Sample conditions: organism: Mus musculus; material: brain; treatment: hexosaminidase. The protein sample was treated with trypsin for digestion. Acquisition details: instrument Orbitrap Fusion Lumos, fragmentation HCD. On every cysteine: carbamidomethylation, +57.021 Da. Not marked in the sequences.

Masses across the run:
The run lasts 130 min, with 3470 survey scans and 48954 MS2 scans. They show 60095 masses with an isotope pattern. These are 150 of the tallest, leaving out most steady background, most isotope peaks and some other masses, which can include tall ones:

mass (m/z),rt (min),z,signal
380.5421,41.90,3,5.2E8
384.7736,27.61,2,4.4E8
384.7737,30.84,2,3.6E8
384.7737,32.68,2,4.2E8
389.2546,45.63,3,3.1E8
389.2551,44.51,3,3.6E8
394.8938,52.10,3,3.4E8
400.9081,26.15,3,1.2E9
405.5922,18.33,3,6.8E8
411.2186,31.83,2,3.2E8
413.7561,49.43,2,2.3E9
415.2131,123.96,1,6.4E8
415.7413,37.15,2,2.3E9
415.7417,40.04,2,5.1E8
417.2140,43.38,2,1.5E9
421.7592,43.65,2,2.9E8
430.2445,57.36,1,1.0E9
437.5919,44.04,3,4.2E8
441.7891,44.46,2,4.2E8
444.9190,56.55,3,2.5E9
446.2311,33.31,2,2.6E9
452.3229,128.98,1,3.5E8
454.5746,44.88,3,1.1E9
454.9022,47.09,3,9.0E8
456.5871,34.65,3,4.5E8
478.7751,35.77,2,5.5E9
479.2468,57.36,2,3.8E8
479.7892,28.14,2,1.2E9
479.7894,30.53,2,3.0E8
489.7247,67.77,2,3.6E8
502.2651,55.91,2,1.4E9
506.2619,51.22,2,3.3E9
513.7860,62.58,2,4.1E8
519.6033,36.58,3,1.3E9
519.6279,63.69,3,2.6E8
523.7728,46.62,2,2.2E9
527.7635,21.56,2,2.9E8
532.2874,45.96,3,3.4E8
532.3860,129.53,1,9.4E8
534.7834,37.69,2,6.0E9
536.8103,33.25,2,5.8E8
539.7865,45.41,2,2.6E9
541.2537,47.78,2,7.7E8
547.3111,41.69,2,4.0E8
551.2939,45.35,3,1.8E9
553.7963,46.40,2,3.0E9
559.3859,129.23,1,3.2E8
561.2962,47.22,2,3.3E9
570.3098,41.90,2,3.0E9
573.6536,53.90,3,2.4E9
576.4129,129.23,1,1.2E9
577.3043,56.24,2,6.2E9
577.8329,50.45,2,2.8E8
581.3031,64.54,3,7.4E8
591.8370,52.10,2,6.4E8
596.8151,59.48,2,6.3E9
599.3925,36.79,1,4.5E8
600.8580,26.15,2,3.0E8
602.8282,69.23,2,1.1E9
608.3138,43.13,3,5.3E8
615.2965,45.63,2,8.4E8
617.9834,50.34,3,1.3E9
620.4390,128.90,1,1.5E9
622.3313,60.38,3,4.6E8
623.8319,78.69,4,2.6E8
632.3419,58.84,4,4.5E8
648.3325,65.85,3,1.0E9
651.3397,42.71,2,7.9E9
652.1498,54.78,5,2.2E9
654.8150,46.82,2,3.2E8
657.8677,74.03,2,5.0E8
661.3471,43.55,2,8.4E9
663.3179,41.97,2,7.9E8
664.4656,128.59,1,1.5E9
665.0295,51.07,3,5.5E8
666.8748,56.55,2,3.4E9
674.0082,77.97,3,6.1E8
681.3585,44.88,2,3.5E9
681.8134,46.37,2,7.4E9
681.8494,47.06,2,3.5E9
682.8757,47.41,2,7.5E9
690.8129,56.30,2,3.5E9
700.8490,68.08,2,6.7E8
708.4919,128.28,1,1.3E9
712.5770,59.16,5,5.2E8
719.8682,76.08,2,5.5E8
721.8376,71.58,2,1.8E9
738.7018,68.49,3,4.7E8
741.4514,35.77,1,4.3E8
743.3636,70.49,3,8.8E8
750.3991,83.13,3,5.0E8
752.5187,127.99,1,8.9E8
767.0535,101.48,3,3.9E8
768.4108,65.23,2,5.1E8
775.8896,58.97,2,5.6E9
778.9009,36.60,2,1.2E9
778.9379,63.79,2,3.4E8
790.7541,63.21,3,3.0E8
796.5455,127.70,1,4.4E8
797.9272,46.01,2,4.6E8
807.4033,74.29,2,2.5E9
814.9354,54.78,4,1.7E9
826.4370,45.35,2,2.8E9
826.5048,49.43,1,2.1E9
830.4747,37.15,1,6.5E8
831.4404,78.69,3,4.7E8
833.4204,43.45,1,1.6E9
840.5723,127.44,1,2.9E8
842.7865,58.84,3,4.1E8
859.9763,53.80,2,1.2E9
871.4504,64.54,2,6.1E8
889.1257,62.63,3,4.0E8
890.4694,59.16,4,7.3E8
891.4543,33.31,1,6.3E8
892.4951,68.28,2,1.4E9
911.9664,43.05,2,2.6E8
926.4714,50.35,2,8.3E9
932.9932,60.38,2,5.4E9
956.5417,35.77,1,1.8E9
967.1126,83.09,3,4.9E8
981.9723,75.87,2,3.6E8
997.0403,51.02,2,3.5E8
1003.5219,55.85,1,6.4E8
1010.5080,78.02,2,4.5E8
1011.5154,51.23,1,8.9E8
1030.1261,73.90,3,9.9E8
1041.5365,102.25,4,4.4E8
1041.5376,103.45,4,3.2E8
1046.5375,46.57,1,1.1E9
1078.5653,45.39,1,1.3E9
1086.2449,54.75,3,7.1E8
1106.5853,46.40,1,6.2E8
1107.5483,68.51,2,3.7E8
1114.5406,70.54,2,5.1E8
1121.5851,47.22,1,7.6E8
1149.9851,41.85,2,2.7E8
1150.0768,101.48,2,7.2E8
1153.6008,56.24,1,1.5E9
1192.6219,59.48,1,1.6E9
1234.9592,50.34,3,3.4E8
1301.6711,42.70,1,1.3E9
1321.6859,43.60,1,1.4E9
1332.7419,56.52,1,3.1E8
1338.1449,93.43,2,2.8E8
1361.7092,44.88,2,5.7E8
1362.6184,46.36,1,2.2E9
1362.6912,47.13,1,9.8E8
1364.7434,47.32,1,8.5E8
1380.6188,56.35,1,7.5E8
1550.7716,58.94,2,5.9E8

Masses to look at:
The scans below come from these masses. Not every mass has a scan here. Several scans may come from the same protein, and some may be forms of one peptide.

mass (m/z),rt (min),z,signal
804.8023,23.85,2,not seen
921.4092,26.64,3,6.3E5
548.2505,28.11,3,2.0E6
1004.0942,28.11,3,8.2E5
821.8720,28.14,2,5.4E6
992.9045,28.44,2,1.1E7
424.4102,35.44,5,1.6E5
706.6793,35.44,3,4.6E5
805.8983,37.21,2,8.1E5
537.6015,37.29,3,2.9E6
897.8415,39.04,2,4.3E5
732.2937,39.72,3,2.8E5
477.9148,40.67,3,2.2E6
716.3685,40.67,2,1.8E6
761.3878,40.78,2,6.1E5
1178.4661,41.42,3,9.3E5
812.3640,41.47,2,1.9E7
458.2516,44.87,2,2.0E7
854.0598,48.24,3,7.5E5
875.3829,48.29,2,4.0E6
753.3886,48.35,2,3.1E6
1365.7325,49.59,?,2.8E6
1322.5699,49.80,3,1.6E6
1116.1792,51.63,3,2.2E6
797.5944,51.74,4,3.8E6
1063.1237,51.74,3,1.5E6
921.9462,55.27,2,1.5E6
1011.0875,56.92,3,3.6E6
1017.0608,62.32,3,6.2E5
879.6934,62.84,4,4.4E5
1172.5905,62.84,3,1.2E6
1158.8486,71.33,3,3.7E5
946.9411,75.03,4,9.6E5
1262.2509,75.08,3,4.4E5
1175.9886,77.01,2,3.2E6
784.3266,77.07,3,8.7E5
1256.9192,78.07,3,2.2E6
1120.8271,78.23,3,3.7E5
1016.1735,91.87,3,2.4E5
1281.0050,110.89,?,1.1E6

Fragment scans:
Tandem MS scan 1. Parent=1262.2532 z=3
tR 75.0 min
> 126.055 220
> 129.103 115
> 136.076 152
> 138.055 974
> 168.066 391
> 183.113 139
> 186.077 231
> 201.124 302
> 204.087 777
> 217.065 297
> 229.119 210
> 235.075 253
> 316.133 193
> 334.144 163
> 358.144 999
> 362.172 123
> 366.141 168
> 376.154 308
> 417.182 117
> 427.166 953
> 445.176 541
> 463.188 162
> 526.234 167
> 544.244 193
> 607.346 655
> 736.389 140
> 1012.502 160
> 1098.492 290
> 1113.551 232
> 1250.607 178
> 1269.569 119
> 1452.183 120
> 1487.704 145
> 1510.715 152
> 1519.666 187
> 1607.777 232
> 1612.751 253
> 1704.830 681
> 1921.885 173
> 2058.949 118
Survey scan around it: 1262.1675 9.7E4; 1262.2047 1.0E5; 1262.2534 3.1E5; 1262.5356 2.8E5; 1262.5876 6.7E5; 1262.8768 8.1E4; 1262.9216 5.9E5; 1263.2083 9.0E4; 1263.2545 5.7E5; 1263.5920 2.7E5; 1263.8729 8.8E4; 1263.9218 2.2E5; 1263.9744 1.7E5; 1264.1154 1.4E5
Suggested sequence: EVM[Oxidation]SVSYASTNLEWLHGCPPPYHTFEEPTYVK [90%]
Peak assignments: 129.103: y_1-H2O | 136.076: immonium Y | 201.124: a_2 | 217.065: internal M[Oxidation]S-H2O | 229.119: b_2 | 235.075: internal M[Oxidation]S | 316.133: internal VM[Oxidation]S-H2O | 334.144: internal VM[Oxidation]S | 358.144: b_3-H2O | 362.172: internal PTY | 376.154: b_3 | 445.176: b_4-H2O | 463.188: b_4 | 544.244: b_5-H2O | 607.346: y_5 | 736.389: y_6 | 1012.502: y_8 | 1113.551: y_9 | 1250.607: y_10 | 1510.715: y_12 | 1607.777: y_13 | 1704.830: y_14 | 1921.885: y_16 | 2058.949: y_17

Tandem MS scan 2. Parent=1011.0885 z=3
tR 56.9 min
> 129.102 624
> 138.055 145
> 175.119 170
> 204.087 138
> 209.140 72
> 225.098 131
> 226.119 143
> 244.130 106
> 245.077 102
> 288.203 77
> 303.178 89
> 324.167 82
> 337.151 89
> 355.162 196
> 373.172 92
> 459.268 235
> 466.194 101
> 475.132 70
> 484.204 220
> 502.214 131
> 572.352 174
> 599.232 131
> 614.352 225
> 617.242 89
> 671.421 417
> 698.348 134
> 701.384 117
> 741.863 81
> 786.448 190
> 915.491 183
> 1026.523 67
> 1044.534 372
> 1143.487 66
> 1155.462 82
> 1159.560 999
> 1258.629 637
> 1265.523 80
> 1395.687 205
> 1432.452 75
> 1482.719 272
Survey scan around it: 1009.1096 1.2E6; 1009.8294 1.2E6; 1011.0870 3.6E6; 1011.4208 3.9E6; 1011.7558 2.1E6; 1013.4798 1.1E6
Suggested sequence: EDKEDEDDEDDDVSHVDEEDVLGVQR [99%]
Peak assignments: 175.119: y_1 | 225.098: internal SH | 244.130: internal DK | 245.077: b_2 | 303.178: y_2 | 324.167: internal VSH | 355.162: b_3-H2O | 373.172: b_3 | 459.268: y_4 | 475.132: internal DEDD | 484.204: b_4-H2O | 502.214: b_4 | 572.352: y_5 | 599.232: b_5-H2O | 617.242: b_5 | 671.421: y_6 | 698.348: y_12²⁺ | 741.863: y_13²⁺ | 786.448: y_7 | 915.491: y_8 | 1026.523: y_9-H2O | 1044.534: y_9 | 1143.487: y_20²⁺ | 1159.560: y_10 | 1258.629: y_11 | 1265.523: y_22²⁺ | 1395.687: y_12 | 1432.452: b_12-H2O | 1482.719: y_13

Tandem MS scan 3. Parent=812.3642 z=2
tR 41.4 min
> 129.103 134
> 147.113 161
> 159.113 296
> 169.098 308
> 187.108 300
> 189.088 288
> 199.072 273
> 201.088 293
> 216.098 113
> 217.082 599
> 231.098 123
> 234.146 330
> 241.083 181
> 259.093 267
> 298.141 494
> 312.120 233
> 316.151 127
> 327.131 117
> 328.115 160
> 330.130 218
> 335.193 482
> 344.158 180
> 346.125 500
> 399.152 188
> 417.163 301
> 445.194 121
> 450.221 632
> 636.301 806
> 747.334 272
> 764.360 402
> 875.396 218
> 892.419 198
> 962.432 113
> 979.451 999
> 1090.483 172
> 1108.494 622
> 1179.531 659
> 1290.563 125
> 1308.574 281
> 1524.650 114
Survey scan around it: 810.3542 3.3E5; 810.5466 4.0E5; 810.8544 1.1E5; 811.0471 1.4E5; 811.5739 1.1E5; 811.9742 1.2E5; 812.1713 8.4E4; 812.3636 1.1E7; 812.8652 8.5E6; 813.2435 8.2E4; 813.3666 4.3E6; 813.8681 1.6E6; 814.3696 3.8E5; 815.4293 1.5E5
Suggested sequence: VSEEAESQQWDTSK [99%]
Peak assignments: 129.103: y_1-H2O | 147.113: y_1 | 159.113: a_2 | 169.098: b_2-H2O | 187.108: b_2 | 189.088: internal TS | 199.072: internal SE-H2O | 201.088: internal EA | 216.098: internal SQ | 217.082: internal SE | 231.098: internal EE-CO | 234.146: y_2 | 241.083: internal EE-H2O | 259.093: internal EE | 298.141: b_3-H2O | 312.120: internal EEA-H2O | 316.151: b_3 | 328.115: internal SEE-H2O | 330.130: internal EEA | 335.193: y_3 | 344.158: internal SQQ | 346.125: internal SEE | 417.163: internal SEEA | 445.194: b_4 | 450.221: y_4 | 636.301: y_5 | 747.334: y_6-NH3 | 764.360: y_6 | 875.396: y_7-NH3 | 892.419: y_7 | 962.432: y_8-NH3 | 979.451: y_8 | 1090.483: y_9-H2O | 1108.494: y_9 | 1179.531: y_10 | 1290.563: y_11-H2O | 1308.574: y_11 | 1524.650: y_13

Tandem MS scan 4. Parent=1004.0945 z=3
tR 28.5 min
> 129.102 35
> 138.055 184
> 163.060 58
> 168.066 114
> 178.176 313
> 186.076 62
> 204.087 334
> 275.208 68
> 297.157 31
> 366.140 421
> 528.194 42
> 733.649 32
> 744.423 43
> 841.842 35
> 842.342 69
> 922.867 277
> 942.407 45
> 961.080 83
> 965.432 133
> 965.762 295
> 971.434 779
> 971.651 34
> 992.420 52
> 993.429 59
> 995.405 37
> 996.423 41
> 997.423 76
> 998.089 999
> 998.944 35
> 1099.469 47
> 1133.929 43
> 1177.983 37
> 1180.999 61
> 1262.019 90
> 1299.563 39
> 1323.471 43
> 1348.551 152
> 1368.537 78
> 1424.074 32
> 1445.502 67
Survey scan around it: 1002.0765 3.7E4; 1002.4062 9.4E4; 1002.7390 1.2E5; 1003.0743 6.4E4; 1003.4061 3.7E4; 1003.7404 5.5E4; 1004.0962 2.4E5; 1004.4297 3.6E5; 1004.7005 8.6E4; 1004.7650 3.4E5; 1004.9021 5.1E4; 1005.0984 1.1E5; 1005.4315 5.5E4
Suggested sequence: EGKPEDEVEPEDEEKS[Phospho]DEDEKPDKK [50%]
Peak assignments: 129.102: y_1-H2O | 275.208: y_2 | 297.157: b_3-H2O | 744.423: y_6 | 961.080: y_24³⁺ | 971.434: parent-H3PO4³⁺ | 996.423: b_9-NH3 | 998.089: parent-H2O³⁺ | 1133.929: b_19²⁺ | 1177.983: y_19²⁺ | 1262.019: b_22-H3PO4²⁺ | 1299.563: y_22-H3PO4²⁺ | 1348.551: y_22²⁺ | 1368.537: b_23²⁺ | 1424.074: b_24-NH3²⁺

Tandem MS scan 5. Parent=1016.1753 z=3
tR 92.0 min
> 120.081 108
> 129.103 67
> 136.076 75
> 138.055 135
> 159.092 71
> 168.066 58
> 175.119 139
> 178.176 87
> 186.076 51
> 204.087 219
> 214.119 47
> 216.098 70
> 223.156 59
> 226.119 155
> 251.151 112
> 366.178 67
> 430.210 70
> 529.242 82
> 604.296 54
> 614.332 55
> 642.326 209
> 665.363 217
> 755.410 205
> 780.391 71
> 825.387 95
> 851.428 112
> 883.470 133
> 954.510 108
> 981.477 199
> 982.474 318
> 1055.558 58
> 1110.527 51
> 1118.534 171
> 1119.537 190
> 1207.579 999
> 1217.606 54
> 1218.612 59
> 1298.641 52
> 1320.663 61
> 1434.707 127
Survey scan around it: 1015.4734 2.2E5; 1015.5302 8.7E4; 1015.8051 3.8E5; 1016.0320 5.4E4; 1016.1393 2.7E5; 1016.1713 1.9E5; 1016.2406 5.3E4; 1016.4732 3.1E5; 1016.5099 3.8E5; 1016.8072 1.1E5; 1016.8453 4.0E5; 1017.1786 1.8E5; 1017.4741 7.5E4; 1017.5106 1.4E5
Suggested sequence: HLDYLIQATNETNVNIPQMADTLFER [99%]
Peak assignments: 120.081: immonium F | 136.076: immonium Y | 175.119: y_1 | 214.119: internal NV | 216.098: internal TN | 223.156: a_2 | 226.119: y_3²⁺ | 251.151: b_2 | 366.178: b_3 | 529.242: b_4 | 604.296: y_10²⁺ | 614.332: a_5 | 642.326: b_5 | 665.363: y_5 | 755.410: b_6 | 780.391: y_6 | 851.428: y_7 | 883.470: b_7 | 954.510: b_8 | 982.474: y_8 | 1055.558: b_9 | 1110.527: y_9 | 1207.579: y_10 | 1298.641: b_11 | 1320.663: y_11 | 1434.707: y_12
Probable second peptide in the scan: MPFGQLMSEFGGSGTGGWVHGVSFSASGNR [z=3] - 825.387: y_8 | 981.477: y_10 | 1118.534: y_11 | 1217.606: y_12

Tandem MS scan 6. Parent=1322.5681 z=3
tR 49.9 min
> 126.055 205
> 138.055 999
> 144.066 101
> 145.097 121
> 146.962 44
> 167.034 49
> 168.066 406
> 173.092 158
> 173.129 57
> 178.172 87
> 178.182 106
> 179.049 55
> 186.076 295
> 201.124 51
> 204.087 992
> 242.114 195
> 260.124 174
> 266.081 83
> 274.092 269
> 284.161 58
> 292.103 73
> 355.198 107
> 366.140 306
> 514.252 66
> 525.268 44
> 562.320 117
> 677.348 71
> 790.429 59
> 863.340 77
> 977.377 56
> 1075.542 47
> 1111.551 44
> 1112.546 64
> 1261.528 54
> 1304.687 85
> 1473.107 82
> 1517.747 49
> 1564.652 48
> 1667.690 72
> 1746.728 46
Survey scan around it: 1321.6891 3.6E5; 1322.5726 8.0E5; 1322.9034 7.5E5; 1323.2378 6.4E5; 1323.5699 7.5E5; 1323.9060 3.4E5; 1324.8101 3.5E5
Suggested sequence: TASLTSASSVDGSRPQPCAHSDSSEGMGQVNHTMEVSC at M+1 [50%]
Peak assignments: 145.097: a_2 | 173.092: b_2 | 179.049: y_1 | 242.114: b_3-H2O | 260.124: b_3 | 266.081: y_2 | 355.198: b_4-H2O | 863.340: y_7 | 977.377: y_8 | 1261.528: y_11 | 1473.107: y_27²⁺

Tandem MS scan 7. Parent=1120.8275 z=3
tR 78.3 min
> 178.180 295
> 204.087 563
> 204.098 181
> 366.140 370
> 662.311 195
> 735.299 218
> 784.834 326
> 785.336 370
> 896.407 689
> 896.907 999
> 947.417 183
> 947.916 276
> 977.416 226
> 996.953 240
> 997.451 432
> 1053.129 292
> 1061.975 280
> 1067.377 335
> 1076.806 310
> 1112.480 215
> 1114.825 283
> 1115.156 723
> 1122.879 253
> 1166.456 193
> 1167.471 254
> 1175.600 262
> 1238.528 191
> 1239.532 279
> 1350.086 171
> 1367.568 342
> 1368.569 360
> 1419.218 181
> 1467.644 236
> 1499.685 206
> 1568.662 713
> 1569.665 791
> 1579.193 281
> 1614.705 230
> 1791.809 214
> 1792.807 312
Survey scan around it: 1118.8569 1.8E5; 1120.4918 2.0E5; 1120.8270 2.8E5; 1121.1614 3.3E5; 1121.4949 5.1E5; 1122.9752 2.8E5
Suggested sequence: APKPEDIDEEDDDVPDLVENFDEASKNEAN at M+1 [75%] or APKPEDIDEEDDDVPDLVEN[Deamidated]FDEASKNEAN [5%]
Peak assignments for the first candidate: 204.098: y_2 | 662.311: y_6 | 735.299: b_13²⁺ | 784.834: b_14²⁺ | 785.336: b_14²⁺ isotope | 896.407: y_16²⁺ | 896.907: y_16²⁺ isotope | 947.417: b_17²⁺ | 947.916: b_17²⁺ isotope | 977.416: y_9 | 996.953: b_18²⁺ | 997.451: b_18²⁺ isotope | 1114.825: parent-NH3³⁺ | 1115.156: parent-NH3³⁺ isotope | 1238.528: y_11 | 1239.532: b_11 | 1367.568: y_12 | 1368.569: y_12 isotope | 1568.662: b_14 | 1569.665: b_14 isotope | 1791.809: y_16 | 1792.807: y_16 isotope

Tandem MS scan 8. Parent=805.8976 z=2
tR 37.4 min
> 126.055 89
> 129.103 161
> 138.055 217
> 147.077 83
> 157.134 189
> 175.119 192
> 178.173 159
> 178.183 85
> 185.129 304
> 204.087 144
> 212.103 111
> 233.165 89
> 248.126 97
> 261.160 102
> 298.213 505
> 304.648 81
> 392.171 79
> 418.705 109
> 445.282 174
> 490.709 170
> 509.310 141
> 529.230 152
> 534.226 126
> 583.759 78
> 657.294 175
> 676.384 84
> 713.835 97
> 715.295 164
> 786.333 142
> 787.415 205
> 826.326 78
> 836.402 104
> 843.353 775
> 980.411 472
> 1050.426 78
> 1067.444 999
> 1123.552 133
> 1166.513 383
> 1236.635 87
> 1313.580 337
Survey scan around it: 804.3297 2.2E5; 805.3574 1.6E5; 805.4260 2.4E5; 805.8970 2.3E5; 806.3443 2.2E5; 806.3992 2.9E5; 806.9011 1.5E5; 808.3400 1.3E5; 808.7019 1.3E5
Suggested sequence: ALIFVSHGAGEHCGR [99%]
Peak assignments: 157.134: a_2 | 175.119: y_1 | 185.129: b_2 | 233.165: internal IF-CO | 261.160: internal IF | 298.213: b_3 | 392.171: y_3 | 445.282: b_4 | 490.709: y_9²⁺ | 529.230: y_4 | 534.226: y_10²⁺ | 583.759: y_11²⁺ | 657.294: y_12²⁺ | 713.835: y_13²⁺ | 715.295: y_6 | 786.333: y_7 | 826.326: y_8-NH3 | 843.353: y_8 | 980.411: y_9 | 1050.426: y_10-NH3 | 1067.444: y_10 | 1166.513: y_11 | 1313.580: y_12

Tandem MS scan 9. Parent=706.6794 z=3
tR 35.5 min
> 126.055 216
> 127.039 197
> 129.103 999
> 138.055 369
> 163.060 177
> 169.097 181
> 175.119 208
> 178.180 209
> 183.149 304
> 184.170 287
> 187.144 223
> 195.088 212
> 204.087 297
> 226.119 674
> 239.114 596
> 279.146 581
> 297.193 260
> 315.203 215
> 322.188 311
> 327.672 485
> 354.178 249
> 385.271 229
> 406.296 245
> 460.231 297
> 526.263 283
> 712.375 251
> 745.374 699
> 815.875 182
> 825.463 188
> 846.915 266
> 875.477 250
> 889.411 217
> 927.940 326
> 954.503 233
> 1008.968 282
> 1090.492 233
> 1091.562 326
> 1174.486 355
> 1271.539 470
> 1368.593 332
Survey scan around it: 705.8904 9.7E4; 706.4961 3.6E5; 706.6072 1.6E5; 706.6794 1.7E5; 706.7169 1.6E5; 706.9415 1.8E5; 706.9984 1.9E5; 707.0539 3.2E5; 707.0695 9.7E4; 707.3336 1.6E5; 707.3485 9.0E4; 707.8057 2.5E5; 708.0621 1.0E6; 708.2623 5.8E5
Suggested sequence: THNVCASASVHEIHESALR [90%]
Peak assignments: 175.119: y_1 | 239.114: b_2 | 712.375: y_6 | 745.374: y_14-NH3²⁺ | 825.463: y_7 | 954.503: y_8 | 1091.562: y_9

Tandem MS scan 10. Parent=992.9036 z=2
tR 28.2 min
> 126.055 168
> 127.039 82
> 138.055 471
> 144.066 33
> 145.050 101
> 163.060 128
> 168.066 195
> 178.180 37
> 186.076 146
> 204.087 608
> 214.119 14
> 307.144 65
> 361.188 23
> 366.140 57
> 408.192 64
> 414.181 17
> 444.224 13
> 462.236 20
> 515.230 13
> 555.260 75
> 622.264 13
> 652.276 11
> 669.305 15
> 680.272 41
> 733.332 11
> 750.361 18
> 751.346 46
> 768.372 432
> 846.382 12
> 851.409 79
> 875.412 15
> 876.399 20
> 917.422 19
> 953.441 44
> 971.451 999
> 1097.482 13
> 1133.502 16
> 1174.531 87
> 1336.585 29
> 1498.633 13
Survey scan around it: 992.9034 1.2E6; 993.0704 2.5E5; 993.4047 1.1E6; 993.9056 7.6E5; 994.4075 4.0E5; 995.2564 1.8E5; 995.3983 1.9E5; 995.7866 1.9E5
Suggested sequence: N[Glycan:HexNAc2Hex4]FSKM[Oxidation]CK [90%]
Peak assignments: 138.055: HexNAc fragment | 144.066: HexNAc fragment | 168.066: HexNAc-2H2O | 186.076: HexNAc-H2O | 204.087: HexNAc | 307.144: y_2 | 366.140: HexHexNAc | 652.276: y_5-NH3 | 669.305: y_5 | 1133.502: Y1 | 1336.585: Y2 | 1498.633: Y3

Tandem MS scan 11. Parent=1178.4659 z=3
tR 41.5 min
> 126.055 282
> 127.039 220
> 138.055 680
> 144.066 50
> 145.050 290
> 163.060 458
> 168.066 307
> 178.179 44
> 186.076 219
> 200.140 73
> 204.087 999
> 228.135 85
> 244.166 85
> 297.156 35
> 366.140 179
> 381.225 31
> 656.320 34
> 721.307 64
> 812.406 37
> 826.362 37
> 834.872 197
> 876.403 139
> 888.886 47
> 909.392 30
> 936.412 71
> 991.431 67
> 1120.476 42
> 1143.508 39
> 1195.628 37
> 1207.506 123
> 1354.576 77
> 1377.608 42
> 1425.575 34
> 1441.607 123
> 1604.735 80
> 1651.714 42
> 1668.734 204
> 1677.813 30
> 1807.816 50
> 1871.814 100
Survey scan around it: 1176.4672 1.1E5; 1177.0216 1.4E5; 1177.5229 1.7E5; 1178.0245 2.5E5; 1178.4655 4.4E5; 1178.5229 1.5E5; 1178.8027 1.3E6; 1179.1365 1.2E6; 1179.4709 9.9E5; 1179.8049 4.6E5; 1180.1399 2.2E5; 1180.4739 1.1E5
Suggested sequence: EDCIM[Oxidation]MLRTGMWNDAPCDNENDNWICEK [30%] or EDCIMM[Oxidation]LRTGMWNDAPCDNENDNWICEK [25%] or EDCIMMLRTGM[Oxidation]WNDAPCDNENDNWICEK [5%]
Peak assignments for the first candidate: 1207.506: y_9 | 1354.576: b_11

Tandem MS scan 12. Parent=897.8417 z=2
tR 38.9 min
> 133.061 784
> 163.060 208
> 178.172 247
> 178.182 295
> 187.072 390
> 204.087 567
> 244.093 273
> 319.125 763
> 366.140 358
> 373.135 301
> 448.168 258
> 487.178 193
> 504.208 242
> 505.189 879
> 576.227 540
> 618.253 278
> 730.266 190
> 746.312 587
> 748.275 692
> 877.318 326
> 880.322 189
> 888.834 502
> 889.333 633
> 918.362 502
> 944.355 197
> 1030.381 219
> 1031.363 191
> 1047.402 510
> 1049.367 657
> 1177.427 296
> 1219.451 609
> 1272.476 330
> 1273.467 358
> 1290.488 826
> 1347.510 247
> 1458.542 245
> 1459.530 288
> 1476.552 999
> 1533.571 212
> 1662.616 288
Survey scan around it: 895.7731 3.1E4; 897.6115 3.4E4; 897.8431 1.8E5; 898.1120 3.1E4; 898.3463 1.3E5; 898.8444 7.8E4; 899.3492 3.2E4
Suggested sequence: WTSENQGDEGDAGEGEN [99%]
Peak assignments: 133.061: y_1 | 187.072: internal EG | 244.093: y_2-H2O | 319.125: y_3 | 373.135: internal EGDA | 448.168: y_4 | 487.178: y_5-H2O | 504.208: b_4 | 505.189: y_5 | 576.227: y_6 | 618.253: b_5 | 730.266: y_8-H2O | 746.312: b_6 | 748.275: y_8 | 877.318: y_9 | 888.834: parent-H2O²⁺ | 889.333: parent-NH3²⁺ | 918.362: b_8 | 1030.381: b_9-NH3 | 1031.363: y_11-H2O | 1047.402: b_9 | 1049.367: y_11 | 1177.427: y_12 | 1219.451: b_11 | 1272.476: b_12-H2O | 1273.467: b_12-NH3 | 1290.488: b_12 | 1347.510: b_13 | 1458.542: b_14-H2O | 1459.530: b_14-NH3 | 1476.552: b_14 | 1533.571: b_15 | 1662.616: b_16

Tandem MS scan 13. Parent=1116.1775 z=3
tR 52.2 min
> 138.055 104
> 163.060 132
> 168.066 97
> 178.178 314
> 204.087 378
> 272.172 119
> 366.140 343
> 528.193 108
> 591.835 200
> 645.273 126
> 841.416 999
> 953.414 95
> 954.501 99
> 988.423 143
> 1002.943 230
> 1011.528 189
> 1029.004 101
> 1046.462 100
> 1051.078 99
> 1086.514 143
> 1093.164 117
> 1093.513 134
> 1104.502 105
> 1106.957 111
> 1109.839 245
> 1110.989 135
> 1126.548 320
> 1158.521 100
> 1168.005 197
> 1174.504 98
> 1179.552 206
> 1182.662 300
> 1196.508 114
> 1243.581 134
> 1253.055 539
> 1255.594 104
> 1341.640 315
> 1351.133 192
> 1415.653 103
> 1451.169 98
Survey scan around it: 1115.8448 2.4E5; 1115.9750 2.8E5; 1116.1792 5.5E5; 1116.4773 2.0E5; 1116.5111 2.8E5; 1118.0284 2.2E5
Suggested sequence: VSEEAESQQWDTSKGDQVSQ[Deamidated]NGLPAEQGSPR at M+1 [90%]
Peak assignments: 272.172: y_2 | 645.273: b_6 | 841.416: y_8 | 953.414: b_17²⁺ | 954.501: y_9 | 988.423: b_9 | 1002.943: b_18²⁺ | 1011.528: y_10 | 1029.004: y_20²⁺ | 1046.462: b_19²⁺ | 1086.514: y_21²⁺ | 1109.839: parent-H2O³⁺ | 1110.989: b_20²⁺ | 1168.005: b_21²⁺ | 1174.504: b_10 | 1179.552: y_22²⁺ | 1196.508: b_22²⁺ | 1243.581: y_23²⁺ | 1253.055: b_23²⁺ | 1341.640: y_13 | 1351.133: y_25²⁺ | 1415.653: y_26²⁺ | 1451.169: y_27²⁺

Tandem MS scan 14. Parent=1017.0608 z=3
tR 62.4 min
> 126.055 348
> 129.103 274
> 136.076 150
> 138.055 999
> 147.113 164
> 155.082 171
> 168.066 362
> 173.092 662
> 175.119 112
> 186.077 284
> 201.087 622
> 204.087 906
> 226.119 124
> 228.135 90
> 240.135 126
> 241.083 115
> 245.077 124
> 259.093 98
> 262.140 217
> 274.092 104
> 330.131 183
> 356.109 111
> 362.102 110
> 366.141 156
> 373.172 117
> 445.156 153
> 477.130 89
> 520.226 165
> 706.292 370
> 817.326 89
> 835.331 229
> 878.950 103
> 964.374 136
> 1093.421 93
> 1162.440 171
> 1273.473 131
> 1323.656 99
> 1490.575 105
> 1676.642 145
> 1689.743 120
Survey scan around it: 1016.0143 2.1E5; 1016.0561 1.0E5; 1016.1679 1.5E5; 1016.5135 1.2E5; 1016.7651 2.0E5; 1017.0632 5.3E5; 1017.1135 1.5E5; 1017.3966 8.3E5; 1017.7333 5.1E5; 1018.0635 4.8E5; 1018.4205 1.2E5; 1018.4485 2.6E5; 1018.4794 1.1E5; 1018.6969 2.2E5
Suggested sequence: KESEDDDSEEESEEDSSEKQ[Deamidated]SQDGSDK [15%] or KESEDDDSEEESEEDSSEKQSQ[Deamidated]DGSDK [15%] or KESEDDDSEEESEEDSSEKQSQDGSDK at M+1 [15%]
Peak assignments for the first candidate: 129.103: y_1-H2O | 147.113: y_1 | 173.092: b_3²⁺ | 240.135: b_2-H2O | 262.140: y_2 | 445.156: b_8-NH3²⁺ | 706.292: y_13²⁺ | 835.331: y_15²⁺

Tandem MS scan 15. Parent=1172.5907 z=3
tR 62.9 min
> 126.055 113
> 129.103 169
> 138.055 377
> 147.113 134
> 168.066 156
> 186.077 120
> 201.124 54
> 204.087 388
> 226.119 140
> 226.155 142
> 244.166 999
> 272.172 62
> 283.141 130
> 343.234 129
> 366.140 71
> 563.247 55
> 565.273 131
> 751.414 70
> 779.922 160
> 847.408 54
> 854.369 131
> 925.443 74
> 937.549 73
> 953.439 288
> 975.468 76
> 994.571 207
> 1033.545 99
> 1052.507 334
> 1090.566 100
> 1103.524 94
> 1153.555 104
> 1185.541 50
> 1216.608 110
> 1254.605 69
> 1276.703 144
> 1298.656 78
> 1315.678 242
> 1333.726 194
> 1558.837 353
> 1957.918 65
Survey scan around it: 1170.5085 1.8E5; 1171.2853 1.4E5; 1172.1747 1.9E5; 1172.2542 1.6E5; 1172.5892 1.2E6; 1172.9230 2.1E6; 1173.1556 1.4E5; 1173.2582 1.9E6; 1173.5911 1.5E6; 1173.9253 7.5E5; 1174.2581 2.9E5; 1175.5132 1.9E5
Suggested sequence: KFGDDYQVVTTSSSGSGLQPQGPGQGPQQQLVPK [90%]
Peak assignments: 129.103: y_1-H2O | 147.113: y_1 | 201.124: internal VT | 226.119: internal QP | 226.155: y_2-H2O | 244.166: y_2 | 283.141: internal PQG | 343.234: y_3 | 563.247: b_5 | 565.273: internal PQGPGQ | 779.922: y_15²⁺ | 854.369: b_7 | 925.443: a_8 | 937.549: y_8 | 953.439: b_8 | 994.571: y_9 | 1052.507: b_9 | 1153.555: b_10 | 1254.605: b_11 | 1276.703: y_12 | 1333.726: y_13 | 1558.837: y_15 | 1957.918: b_19

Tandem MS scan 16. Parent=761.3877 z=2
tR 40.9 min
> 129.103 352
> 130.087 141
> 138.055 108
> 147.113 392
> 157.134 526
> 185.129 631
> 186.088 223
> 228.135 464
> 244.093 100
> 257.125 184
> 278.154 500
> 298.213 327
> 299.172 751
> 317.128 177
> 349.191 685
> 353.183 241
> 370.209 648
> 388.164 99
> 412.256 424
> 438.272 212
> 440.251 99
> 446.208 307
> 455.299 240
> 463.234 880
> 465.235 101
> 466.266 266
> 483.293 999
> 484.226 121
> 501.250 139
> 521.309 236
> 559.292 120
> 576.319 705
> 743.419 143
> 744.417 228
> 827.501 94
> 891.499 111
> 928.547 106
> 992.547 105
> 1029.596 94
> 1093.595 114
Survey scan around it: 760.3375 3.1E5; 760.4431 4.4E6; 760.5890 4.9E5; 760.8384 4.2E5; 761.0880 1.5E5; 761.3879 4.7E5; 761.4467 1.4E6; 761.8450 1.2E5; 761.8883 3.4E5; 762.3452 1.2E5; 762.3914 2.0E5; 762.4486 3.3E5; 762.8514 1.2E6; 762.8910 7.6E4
Suggested sequence: GEGGGATTSAQVM[Oxidation]VIK [90%]
Peak assignments: 129.103: y_1-H2O | 130.087: y_1-NH3 | 147.113: y_1 | 244.093: b_3 | 827.501: y_8-CH4SO | 891.499: y_8 | 928.547: y_9-CH4SO | 992.547: y_9 | 1029.596: y_10-CH4SO | 1093.595: y_10

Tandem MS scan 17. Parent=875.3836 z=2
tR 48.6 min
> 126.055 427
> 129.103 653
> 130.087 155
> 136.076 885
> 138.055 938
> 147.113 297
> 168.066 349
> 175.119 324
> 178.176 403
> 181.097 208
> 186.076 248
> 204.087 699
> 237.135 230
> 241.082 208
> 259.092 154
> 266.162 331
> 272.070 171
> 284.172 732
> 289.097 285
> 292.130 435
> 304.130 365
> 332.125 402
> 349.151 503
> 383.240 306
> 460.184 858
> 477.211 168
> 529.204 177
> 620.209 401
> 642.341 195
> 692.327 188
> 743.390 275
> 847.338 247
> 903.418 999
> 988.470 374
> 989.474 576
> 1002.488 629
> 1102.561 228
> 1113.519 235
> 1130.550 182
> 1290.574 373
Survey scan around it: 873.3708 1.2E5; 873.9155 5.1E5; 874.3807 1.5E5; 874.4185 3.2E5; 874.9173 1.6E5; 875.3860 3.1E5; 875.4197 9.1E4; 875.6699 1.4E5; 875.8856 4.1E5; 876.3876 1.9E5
Suggested sequence: [Gln->pyro-Glu]-QGYQCQVCTCVVHK [99%]
Peak assignments: 129.103: y_1-H2O | 130.087: y_1-NH3 | 136.076: immonium Y | 147.113: y_1 | 237.135: internal VH | 266.162: y_2-H2O | 284.172: y_2 | 289.097: internal QC | 292.130: internal YQ | 304.130: a_3 | 332.125: b_3 | 349.151: internal GYQ | 383.240: y_3 | 460.184: b_4 | 620.209: b_5 | 642.341: y_5 | 743.390: y_6 | 847.338: b_7 | 903.418: y_7 | 1002.488: y_8 | 1113.519: y_9-NH3 | 1130.550: y_9 | 1290.574: y_10

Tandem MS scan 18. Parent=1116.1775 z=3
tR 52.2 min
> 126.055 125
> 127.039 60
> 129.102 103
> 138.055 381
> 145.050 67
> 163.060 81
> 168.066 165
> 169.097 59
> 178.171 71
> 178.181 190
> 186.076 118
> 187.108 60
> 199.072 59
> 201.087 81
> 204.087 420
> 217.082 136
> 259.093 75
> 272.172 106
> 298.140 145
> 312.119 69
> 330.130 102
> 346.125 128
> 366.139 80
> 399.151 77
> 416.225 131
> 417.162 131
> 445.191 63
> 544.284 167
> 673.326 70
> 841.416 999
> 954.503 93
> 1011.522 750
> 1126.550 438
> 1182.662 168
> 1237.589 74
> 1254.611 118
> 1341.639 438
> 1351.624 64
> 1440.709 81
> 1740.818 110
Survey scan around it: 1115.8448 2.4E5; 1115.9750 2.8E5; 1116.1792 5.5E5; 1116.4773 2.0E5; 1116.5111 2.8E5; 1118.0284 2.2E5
Suggested sequence: VSEEAESQQWDTSKGDQVSQN[Deamidated]GLPAEQGSPR at M+1 [50%] or VSEEAESQ[Deamidated]QWDTSKGDQVSQN[Deamidated]GLPAEQGSPR [20%] or VSEEAESQQ[Deamidated]WDTSKGDQVSQN[Deamidated]GLPAEQGSPR [15%]
Peak assignments for the first candidate: 169.097: b_2-H2O | 187.108: b_2 | 199.072: internal SE-H2O | 201.087: internal EA | 217.082: internal SE | 259.093: internal EE | 272.172: y_2 | 298.140: b_3-H2O | 312.119: internal EEA-H2O | 330.130: internal EEA | 346.125: internal SEE | 416.225: y_4 | 417.162: internal SEEA | 445.191: b_4 | 544.284: y_5 | 673.326: y_6 | 841.416: y_8 | 954.503: y_9 | 1011.522: y_10 | 1126.550: y_11 | 1237.589: y_12-NH3 | 1254.611: y_12 | 1341.639: y_13 | 1440.709: y_14 | 1740.818: y_17

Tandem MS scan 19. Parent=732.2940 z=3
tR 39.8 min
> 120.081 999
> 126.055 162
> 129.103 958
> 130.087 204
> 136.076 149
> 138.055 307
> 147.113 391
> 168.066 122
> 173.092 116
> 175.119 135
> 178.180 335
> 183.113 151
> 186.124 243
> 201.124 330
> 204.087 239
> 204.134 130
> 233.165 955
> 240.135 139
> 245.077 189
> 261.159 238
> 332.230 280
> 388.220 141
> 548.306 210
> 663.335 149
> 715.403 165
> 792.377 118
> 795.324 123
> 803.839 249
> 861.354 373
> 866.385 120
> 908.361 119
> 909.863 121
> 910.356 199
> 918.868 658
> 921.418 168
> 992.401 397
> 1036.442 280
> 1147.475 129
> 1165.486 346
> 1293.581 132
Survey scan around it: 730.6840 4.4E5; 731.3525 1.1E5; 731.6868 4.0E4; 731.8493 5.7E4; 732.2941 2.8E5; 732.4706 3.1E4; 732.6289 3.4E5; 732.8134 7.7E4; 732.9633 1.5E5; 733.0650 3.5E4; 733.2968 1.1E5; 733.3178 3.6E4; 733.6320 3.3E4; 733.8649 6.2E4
Suggested sequence: LFDDS[Phospho]DEKEDEEDTDGKK [95%]
Peak assignments: 120.081: immonium F | 129.103: y_1-H2O | 130.087: y_1-NH3 | 147.113: y_1 | 186.124: internal GK | 233.165: a_2 | 245.077: internal DE | 261.159: b_2 | 332.230: y_3 | 548.306: y_5 | 663.335: y_6 | 792.377: y_7 | 803.839: y_14-H3PO4²⁺ | 861.354: y_15-H3PO4²⁺ | 918.868: y_16-H3PO4²⁺ | 921.418: y_8 | 992.401: y_17-H3PO4²⁺ | 1036.442: y_9 | 1147.475: y_10-H2O | 1165.486: y_10 | 1293.581: y_11

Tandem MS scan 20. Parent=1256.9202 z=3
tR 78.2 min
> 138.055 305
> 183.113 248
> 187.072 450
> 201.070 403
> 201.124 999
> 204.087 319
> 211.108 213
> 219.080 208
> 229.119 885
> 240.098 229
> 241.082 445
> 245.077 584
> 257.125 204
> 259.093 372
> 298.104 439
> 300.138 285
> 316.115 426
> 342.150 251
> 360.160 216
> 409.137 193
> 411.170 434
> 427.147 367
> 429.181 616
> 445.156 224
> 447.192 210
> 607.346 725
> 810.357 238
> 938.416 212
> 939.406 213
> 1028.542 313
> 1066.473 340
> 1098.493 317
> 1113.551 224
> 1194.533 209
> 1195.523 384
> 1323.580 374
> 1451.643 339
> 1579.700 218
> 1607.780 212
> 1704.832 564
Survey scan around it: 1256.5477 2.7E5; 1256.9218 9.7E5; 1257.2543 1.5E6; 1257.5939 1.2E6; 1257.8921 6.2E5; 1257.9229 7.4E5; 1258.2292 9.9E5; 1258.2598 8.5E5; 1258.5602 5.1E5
Compared with scan 1, this peptide measures about 16.00 Da lighter. Shared peaks include scan 1's b_2, y_5, y_9, y_13 and y_14. Moved by the same mass: scan 1's b_3 to 360.160, b_4 to 447.192.
Suggested sequence: EVMSVSYASTNLEWLHGCPPPYHTFEEPTYVK [60%]
Peak assignments: 201.124: a_2 | 211.108: b_2-H2O | 229.119: b_2 | 342.150: b_3-H2O | 360.160: b_3 | 429.181: b_4-H2O | 447.192: b_4 | 607.346: y_5 | 1113.551: y_9 | 1607.780: y_13 | 1704.832: y_14
Probable second peptide in the scan: AACEQLHQQQQQQQEETTAATLLLQGEEEGEED [z=3] - 810.357: b_7 | 938.416: b_8 | 1066.473: b_9 | 1194.533: b_10

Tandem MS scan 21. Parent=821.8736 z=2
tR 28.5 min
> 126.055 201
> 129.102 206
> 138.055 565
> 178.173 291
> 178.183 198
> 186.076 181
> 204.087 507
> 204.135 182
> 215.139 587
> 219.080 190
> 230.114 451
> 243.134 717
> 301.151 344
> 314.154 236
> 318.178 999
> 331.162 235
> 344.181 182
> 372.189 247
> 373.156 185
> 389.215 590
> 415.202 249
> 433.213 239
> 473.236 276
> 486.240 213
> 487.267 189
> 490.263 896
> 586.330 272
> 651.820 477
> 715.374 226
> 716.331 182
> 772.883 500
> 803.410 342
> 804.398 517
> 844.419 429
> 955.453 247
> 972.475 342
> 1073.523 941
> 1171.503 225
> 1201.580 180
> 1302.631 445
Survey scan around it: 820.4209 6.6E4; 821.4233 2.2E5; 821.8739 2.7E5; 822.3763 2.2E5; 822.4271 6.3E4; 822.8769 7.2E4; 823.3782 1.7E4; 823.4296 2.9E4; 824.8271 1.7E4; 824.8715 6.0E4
Suggested sequence: IETQTQEEVRDS[Phospho]K [90%]
Peak assignments: 129.102: y_1-H2O | 215.139: a_2 | 230.114: internal TQ | 243.134: b_2 | 331.162: y_3-H3PO4 | 344.181: b_3 | 487.267: y_4-H3PO4 | 586.330: y_5-H3PO4 | 651.820: y_11-H3PO4²⁺ | 715.374: y_6-H3PO4 | 716.331: y_12-H3PO4²⁺ | 772.883: parent-H3PO4²⁺ | 844.419: y_7-H3PO4 | 972.475: y_8-H3PO4 | 1073.523: y_9-H3PO4 | 1171.503: y_9 | 1201.580: y_10-H3PO4 | 1302.631: y_11-H3PO4

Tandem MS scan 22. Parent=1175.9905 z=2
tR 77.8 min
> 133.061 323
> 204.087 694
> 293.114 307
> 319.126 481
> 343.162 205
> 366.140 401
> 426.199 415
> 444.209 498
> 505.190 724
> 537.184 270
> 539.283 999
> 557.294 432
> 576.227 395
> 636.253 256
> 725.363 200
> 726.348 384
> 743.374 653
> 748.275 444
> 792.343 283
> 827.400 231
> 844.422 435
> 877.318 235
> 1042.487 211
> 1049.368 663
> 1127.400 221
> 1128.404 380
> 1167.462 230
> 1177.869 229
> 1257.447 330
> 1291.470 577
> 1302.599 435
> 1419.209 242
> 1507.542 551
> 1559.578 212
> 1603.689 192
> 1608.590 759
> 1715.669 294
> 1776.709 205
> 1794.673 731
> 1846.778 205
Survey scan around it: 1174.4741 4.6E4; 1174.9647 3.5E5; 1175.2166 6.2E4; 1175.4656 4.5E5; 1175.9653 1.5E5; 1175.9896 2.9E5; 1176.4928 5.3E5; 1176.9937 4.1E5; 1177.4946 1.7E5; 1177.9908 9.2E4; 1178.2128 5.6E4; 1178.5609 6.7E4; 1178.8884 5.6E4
Relative to scan 12, the neutral mass is about 556.30 Da heavier. Recurring here: scan 12's y_1, y_3, y_5, y_6, y_8, y_9 and y_11. Moved by the same mass: that scan's b_6 to 1302.599 (b_11 here), b_9 to 1603.689 (b_14 here), b_12 to 1846.778 (b_17 here).
Suggested sequence: DNLTLWTSENQGDEGDAGEGEN [99%]
Peak assignments: 133.061: y_1 | 319.126: y_3 | 343.162: b_3 | 426.199: b_4-H2O | 444.209: b_4 | 505.190: y_5 | 539.283: b_5-H2O | 557.294: b_5 | 576.227: y_6 | 725.363: b_6-H2O | 726.348: b_6-NH3 | 743.374: b_6 | 748.275: y_8 | 827.400: b_7-NH3 | 844.422: b_7 | 877.318: y_9 | 1042.487: b_9-H2O | 1049.368: y_11 | 1167.462: parent-NH3²⁺ | 1291.470: y_13 | 1302.599: b_11 | 1507.542: y_15 | 1603.689: b_14 | 1608.590: y_16 | 1794.673: y_17 | 1846.778: b_17

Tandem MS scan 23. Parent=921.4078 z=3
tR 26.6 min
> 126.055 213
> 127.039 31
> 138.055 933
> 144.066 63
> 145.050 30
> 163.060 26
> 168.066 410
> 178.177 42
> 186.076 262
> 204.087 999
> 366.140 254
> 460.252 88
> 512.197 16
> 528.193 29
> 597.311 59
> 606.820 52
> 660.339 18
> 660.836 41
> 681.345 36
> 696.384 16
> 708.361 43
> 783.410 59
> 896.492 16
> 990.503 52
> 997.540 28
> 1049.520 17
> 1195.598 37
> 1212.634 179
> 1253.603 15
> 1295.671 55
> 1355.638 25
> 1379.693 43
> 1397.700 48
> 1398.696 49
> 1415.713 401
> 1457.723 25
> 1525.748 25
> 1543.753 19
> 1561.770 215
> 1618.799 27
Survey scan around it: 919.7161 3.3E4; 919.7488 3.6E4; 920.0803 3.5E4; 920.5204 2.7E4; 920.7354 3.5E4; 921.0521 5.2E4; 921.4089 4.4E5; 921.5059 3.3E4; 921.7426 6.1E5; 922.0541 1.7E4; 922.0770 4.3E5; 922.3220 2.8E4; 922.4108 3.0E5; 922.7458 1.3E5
Suggested sequence: NTTISVHPSTR, glycosylated (about 1550 Da of glycan, composition uncertain) [90%]
Peak assignments: 138.055: HexNAc fragment | 144.066: HexNAc fragment | 168.066: HexNAc-2H2O | 186.076: HexNAc-H2O | 204.087: HexNAc | 366.140: HexHexNAc | 460.252: y_4 | 512.197: HexHexNAcFuc | 528.193: Hex2HexNAc | 597.311: y_5 | 606.820: Y0²⁺ | 696.384: y_6 | 708.361: Y1²⁺ | 783.410: y_7 | 896.492: y_8 | 997.540: y_9 | 1212.634: Y0 | 1415.713: Y1 | 1561.770: Y1+Fuc | 1618.799: Y2

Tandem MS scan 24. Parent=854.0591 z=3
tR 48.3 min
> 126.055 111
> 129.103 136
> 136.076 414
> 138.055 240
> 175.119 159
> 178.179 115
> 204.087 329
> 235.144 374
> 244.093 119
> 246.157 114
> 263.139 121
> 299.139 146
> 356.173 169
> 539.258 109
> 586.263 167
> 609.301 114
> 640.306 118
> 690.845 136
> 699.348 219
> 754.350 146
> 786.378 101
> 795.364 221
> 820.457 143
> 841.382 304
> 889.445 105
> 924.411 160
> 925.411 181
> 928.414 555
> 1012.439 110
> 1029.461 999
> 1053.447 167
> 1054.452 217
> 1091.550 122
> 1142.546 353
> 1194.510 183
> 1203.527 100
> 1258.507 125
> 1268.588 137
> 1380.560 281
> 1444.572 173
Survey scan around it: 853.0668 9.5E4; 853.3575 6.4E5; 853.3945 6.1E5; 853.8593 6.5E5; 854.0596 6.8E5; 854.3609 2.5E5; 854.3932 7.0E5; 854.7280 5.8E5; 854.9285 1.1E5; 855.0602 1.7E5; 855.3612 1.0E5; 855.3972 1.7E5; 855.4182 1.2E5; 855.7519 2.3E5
Suggested sequence: AFHTEISSSENNTLTSSNTYNSR [99%]
Peak assignments: 136.076: immonium Y | 175.119: y_1 | 244.093: internal EN | 356.173: b_3 | 539.258: y_4 | 586.263: b_5 | 640.306: y_5 | 699.348: b_6 | 754.350: y_6 | 786.378: b_7 | 841.382: y_7 | 928.414: y_8 | 1012.439: y_9-NH3 | 1029.461: y_9 | 1142.546: y_10 | 1203.527: b_11

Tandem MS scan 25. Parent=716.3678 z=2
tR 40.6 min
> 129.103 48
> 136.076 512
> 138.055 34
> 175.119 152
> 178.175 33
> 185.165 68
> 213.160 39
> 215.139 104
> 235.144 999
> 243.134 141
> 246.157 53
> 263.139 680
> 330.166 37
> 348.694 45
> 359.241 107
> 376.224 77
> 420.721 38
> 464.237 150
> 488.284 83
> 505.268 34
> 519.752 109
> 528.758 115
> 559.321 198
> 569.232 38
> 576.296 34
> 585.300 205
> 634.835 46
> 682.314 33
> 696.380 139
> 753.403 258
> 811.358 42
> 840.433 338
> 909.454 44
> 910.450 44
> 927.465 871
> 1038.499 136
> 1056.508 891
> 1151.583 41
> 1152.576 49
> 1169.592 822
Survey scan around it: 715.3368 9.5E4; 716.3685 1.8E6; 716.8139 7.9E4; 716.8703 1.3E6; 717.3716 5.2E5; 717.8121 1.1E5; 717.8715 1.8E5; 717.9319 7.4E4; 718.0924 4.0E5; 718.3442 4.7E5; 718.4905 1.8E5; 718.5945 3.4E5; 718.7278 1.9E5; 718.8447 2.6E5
Suggested sequence: YVIESSGHAELAR [99%]
Peak assignments: 136.076: immonium Y | 175.119: y_1 | 185.165: internal VI-CO | 213.160: internal VI | 215.139: internal IE-CO | 235.144: a_2 | 243.134: internal IE | 246.157: y_2 | 263.139: b_2 | 330.166: internal IES | 348.694: y_6²⁺ | 359.241: y_3 | 376.224: b_3 | 420.721: y_8²⁺ | 464.237: y_9²⁺ | 488.284: y_4 | 505.268: b_4 | 519.752: y_10-H2O²⁺ | 528.758: y_10²⁺ | 559.321: y_5 | 576.296: y_11-H2O²⁺ | 585.300: y_11²⁺ | 634.835: y_12²⁺ | 696.380: y_6 | 753.403: y_7 | 840.433: y_8 | 909.454: y_9-H2O | 910.450: y_9-H2O isotope | 927.465: y_9 | 1038.499: y_10-H2O | 1056.508: y_10 | 1151.583: y_11-H2O | 1152.576: y_11-NH3 | 1169.592: y_11

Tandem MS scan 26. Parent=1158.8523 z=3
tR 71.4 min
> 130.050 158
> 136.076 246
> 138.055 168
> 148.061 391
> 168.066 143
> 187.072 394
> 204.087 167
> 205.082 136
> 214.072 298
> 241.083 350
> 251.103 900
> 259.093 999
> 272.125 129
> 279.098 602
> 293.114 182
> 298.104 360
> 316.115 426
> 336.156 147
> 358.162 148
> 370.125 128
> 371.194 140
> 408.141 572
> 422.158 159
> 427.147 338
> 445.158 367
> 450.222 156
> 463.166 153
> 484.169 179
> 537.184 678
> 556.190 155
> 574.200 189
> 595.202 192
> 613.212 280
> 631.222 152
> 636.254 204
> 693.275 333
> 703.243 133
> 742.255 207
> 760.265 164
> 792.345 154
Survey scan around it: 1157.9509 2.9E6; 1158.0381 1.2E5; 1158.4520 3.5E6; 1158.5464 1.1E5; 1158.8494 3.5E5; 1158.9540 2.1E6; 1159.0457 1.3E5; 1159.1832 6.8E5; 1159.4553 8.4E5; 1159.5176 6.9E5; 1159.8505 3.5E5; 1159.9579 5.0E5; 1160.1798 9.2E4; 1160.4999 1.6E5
Suggested sequence: no peptide assigned

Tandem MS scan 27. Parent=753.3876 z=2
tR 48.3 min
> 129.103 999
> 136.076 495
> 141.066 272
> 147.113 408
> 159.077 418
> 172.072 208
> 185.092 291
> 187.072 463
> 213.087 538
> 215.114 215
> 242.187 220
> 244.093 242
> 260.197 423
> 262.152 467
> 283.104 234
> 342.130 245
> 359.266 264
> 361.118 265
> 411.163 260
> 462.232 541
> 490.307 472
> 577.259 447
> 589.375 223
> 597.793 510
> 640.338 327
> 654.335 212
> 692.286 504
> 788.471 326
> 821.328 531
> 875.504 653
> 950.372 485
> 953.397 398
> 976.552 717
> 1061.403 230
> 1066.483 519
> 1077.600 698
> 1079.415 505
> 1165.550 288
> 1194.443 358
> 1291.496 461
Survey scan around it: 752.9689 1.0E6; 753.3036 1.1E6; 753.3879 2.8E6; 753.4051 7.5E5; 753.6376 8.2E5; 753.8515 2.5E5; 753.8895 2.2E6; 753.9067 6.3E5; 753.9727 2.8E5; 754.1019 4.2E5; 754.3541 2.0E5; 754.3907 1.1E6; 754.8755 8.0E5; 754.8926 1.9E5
Relative to scan 16, this peptide measures about 16.00 Da lighter. Shared peaks include scan 16's b_3 and y_1. Shifted by that mass: that scan's y_8 to 875.504, y_9 to 976.552, y_10 to 1077.600.
Suggested sequence: GEGGGATTSAQVMVIK [99%]
Peak assignments: 129.103: y_1-H2O | 147.113: y_1 | 159.077: a_2 | 172.072: internal GGG | 187.072: b_2 | 242.187: y_2-H2O | 244.093: b_3 | 260.197: y_2 | 283.104: b_4-H2O | 359.266: y_3 | 411.163: b_6-H2O | 490.307: y_4 | 589.375: y_5 | 788.471: y_7 | 875.504: y_8 | 976.552: y_9 | 1077.600: y_10
Probable second peptide in the scan: ASVCAEAYNPDEEEDDAESR [z=3] - 262.152: y_2 | 462.232: y_4 | 577.259: y_5 | 692.286: y_6 | 821.328: y_7 | 950.372: y_8 | 1079.415: y_9 | 1194.443: y_10 | 1291.496: y_11

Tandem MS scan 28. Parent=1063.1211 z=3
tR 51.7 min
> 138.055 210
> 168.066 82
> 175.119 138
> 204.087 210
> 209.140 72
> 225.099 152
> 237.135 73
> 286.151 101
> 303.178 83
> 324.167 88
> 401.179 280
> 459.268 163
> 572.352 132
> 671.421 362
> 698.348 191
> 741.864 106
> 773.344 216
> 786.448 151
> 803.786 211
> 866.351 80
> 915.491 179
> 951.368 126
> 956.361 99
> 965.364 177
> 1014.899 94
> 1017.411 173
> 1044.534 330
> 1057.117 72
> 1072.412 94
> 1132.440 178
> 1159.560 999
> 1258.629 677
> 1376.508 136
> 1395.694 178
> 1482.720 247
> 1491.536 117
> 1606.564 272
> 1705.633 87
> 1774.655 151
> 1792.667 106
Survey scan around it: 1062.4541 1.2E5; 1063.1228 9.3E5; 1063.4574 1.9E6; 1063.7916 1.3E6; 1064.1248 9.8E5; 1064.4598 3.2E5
Relative to scan 2, this peptide measures about 156.10 Da heavier. Recurring here: that scan's y_8, y_9, y_10, y_11, y_12, y_12²⁺, y_13 and y_13²⁺. Shifted by that mass: scan 2's b_2 to 401.179 (b_3 here), b_5 to 773.344 (b_6 here).
Suggested sequence: REDKEDEDDEDDDVSHVDEEDVLGVQR [99%]
Peak assignments: 175.119: y_1 | 209.140: internal HV-CO | 225.099: internal SH | 237.135: internal HV | 286.151: b_2 | 303.178: y_2 | 324.167: internal VSH | 401.179: b_3 | 459.268: y_4 | 572.352: y_5 | 671.421: y_6 | 698.348: y_12²⁺ | 741.864: y_13²⁺ | 773.344: b_6 | 786.448: y_7 | 803.786: b_13²⁺ | 915.491: y_8 | 956.361: b_16-H2O²⁺ | 965.364: b_16²⁺ | 1014.899: b_17²⁺ | 1017.411: b_8 | 1044.534: y_9 | 1057.117: parent-H2O³⁺ | 1072.412: b_18²⁺ | 1132.440: b_9 | 1159.560: y_10 | 1258.629: y_11 | 1376.508: b_11 | 1395.694: y_12 | 1482.720: y_13 | 1491.536: b_12 | 1606.564: b_13 | 1705.633: b_14 | 1774.655: b_15-H2O | 1792.667: b_15

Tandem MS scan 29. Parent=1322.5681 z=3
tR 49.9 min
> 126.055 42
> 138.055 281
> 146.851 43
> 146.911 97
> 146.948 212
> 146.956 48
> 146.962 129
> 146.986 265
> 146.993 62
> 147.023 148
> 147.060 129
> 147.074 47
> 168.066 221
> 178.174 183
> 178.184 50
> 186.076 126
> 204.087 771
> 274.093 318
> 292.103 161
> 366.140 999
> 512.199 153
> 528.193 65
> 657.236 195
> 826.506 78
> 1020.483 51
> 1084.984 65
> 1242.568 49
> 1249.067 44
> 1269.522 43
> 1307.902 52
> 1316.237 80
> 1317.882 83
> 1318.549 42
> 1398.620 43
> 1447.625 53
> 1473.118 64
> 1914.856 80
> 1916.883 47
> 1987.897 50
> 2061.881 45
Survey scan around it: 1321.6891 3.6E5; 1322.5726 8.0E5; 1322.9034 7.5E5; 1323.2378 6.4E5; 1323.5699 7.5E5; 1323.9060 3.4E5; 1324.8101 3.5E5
Suggested sequence: TASLTSASSVDGSRPQPCAHSDSSEGMGQVNHTMEVSC at M+1 [40%]
Peak assignments: 1020.483: b_11 | 1316.237: parent-H2O³⁺ | 1473.118: y_27²⁺

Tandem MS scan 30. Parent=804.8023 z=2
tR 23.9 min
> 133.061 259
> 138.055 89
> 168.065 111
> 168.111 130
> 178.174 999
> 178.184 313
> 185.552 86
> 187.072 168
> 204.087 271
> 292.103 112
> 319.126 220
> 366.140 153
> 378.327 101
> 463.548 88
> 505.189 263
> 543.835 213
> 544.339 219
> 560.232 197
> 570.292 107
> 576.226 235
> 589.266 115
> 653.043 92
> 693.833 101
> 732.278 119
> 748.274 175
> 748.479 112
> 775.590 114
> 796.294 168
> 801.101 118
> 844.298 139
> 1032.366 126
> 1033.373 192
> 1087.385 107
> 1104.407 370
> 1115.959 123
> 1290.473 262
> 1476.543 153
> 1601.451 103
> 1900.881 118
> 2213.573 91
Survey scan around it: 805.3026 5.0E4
Compared with scan 12, the neutral mass is about 186.08 Da lighter. Shared peaks include scan 12's y_1, y_3, y_5, y_6 and y_8. Moved by the same mass: scan 12's b_6 to 560.232 (b_5 here), b_8 to 732.278 (b_7 here), b_11 to 1033.373 (b_10 here), b_12 to 1104.407 (b_11 here), b_14 to 1290.473 (b_13 here).
Suggested sequence: TSENQGDEGDAGEGEN [90%]
Peak assignments: 133.061: y_1 | 319.126: y_3 | 505.189: y_5 | 560.232: b_5 | 576.226: y_6 | 732.278: b_7 | 748.274: y_8 | 844.298: b_8-NH3 | 1033.373: b_10 | 1087.385: b_11-NH3 | 1104.407: b_11 | 1290.473: b_13 | 1476.543: b_15

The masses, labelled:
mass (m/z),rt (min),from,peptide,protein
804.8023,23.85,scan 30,TSENQGDEGDAGEGEN,Ywhab
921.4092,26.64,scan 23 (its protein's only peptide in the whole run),"NTTISVHPSTR with an N-glycan of about 1550 Da, composition not settled",Vcam1 (rests on one peptide)
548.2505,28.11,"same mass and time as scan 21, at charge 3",IETQTQEEVRDS[Phospho]K,Scg2
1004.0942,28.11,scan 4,EGKPEDEVEPEDEEKS[Phospho]DEDEKPDKK (uncertain),"Tceal3, if the peptide is right"
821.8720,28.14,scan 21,IETQTQEEVRDS[Phospho]K,Scg2
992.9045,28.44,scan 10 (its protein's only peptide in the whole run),N[Glycan:HexNAc2Hex4]FSKM[Oxidation]CK,TPPP2 (rests on one peptide)
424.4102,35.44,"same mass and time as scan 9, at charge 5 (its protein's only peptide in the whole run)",THNVCASASVHEIHESALR,Ccsap (rests on one peptide)
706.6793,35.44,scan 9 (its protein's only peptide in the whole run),THNVCASASVHEIHESALR,Ccsap (rests on one peptide)
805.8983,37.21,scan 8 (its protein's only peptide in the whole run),ALIFVSHGAGEHCGR,Mgll (rests on one peptide)
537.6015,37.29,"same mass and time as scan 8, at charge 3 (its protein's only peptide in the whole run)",ALIFVSHGAGEHCGR,Mgll (rests on one peptide)
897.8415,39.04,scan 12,WTSENQGDEGDAGEGEN,Ywhab
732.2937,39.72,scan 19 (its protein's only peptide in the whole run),LFDDS[Phospho]DEKEDEEDTDGKK,Htatsf1 (rests on one peptide)
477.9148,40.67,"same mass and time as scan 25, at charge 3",YVIESSGHAELAR,Synpo
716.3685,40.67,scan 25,YVIESSGHAELAR,Synpo
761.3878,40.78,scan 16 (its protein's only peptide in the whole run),GEGGGATTSAQVM[Oxidation]VIK,Mecp2 (or a close relative) (rests on one peptide)
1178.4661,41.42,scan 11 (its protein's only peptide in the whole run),EDCIM[Oxidation]MLRTGMWNDAPCDNENDNWICEK (only a guess),"CLEC4G, if the peptide is right (rests on one peptide)"
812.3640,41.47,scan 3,VSEEAESQQWDTSK,Sptbn1
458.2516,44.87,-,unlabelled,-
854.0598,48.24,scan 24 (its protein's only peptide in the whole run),AFHTEISSSENNTLTSSNTYNSR,Igsf11 (rests on one peptide)
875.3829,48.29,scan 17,[Gln->pyro-Glu]-QGYQCQVCTCVVHK,Prkce (or a close relative)
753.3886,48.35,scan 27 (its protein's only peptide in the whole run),GEGGGATTSAQVMVIK,Mecp2 (or a close relative) (rests on one peptide)
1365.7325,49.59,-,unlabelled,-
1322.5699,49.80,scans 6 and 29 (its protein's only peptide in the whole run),TASLTSASSVDGSRPQPCAHSDSSEGMGQVNHTMEVSC at M+1 (uncertain),"Ndrg4, if the peptide is right (rests on one peptide)"
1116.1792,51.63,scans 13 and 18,VSEEAESQQWDTSKGDQVSQ[Deamidated]NGLPAEQGSPR at M+1,Sptbn1
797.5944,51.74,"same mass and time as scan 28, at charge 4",REDKEDEDDEDDDVSHVDEEDVLGVQR,Pex14
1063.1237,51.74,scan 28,REDKEDEDDEDDDVSHVDEEDVLGVQR,Pex14
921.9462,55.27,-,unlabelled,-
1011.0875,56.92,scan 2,EDKEDEDDEDDDVSHVDEEDVLGVQR,Pex14
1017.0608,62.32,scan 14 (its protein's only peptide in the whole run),KESEDDDSEEESEEDSSEKQ[Deamidated]SQDGSDK (only a guess),"Htatsf1, if the peptide is right (rests on one peptide)"
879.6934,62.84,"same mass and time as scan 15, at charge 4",KFGDDYQVVTTSSSGSGLQPQGPGQGPQQQLVPK,Kcnj3
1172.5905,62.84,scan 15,KFGDDYQVVTTSSSGSGLQPQGPGQGPQQQLVPK,Kcnj3
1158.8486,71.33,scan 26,unlabelled,-
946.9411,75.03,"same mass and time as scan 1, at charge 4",EVM[Oxidation]SVSYASTNLEWLHGCPPPYHTFEEPTYVK,Mtco1
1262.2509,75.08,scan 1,EVM[Oxidation]SVSYASTNLEWLHGCPPPYHTFEEPTYVK,Mtco1
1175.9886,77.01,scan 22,DNLTLWTSENQGDEGDAGEGEN,Ywhab
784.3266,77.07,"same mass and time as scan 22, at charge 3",DNLTLWTSENQGDEGDAGEGEN,Ywhab
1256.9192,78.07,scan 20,EVMSVSYASTNLEWLHGCPPPYHTFEEPTYVK (uncertain),"Mtco1, if the peptide is right"
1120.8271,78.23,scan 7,APKPEDIDEEDDDVPDLVENFDEASKNEAN at M+1 (uncertain),"Btf3l4, if the peptide is right"
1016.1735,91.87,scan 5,HLDYLIQATNETNVNIPQMADTLFER,Snap91
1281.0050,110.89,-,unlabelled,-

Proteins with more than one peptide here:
- Scans 2 and 28: 2 peptides of Peroxisomal membrane protein PEX14 (Pex14, Q9R0A0). These scans cover residues 320-346 of its 376 residues.
- Scans 3, 13 and 18: 2 peptides of Spectrin beta chain, non-erythrocytic 1 (Sptbn1, Q62261). These scans cover residues 2109-2139 of its 2363 residues.
- Scans 12, 22 and 30: 3 peptides of 14-3-3 protein beta/alpha (Ywhab, Q9CQV8). These scans cover residues 225-246 of its 246 residues.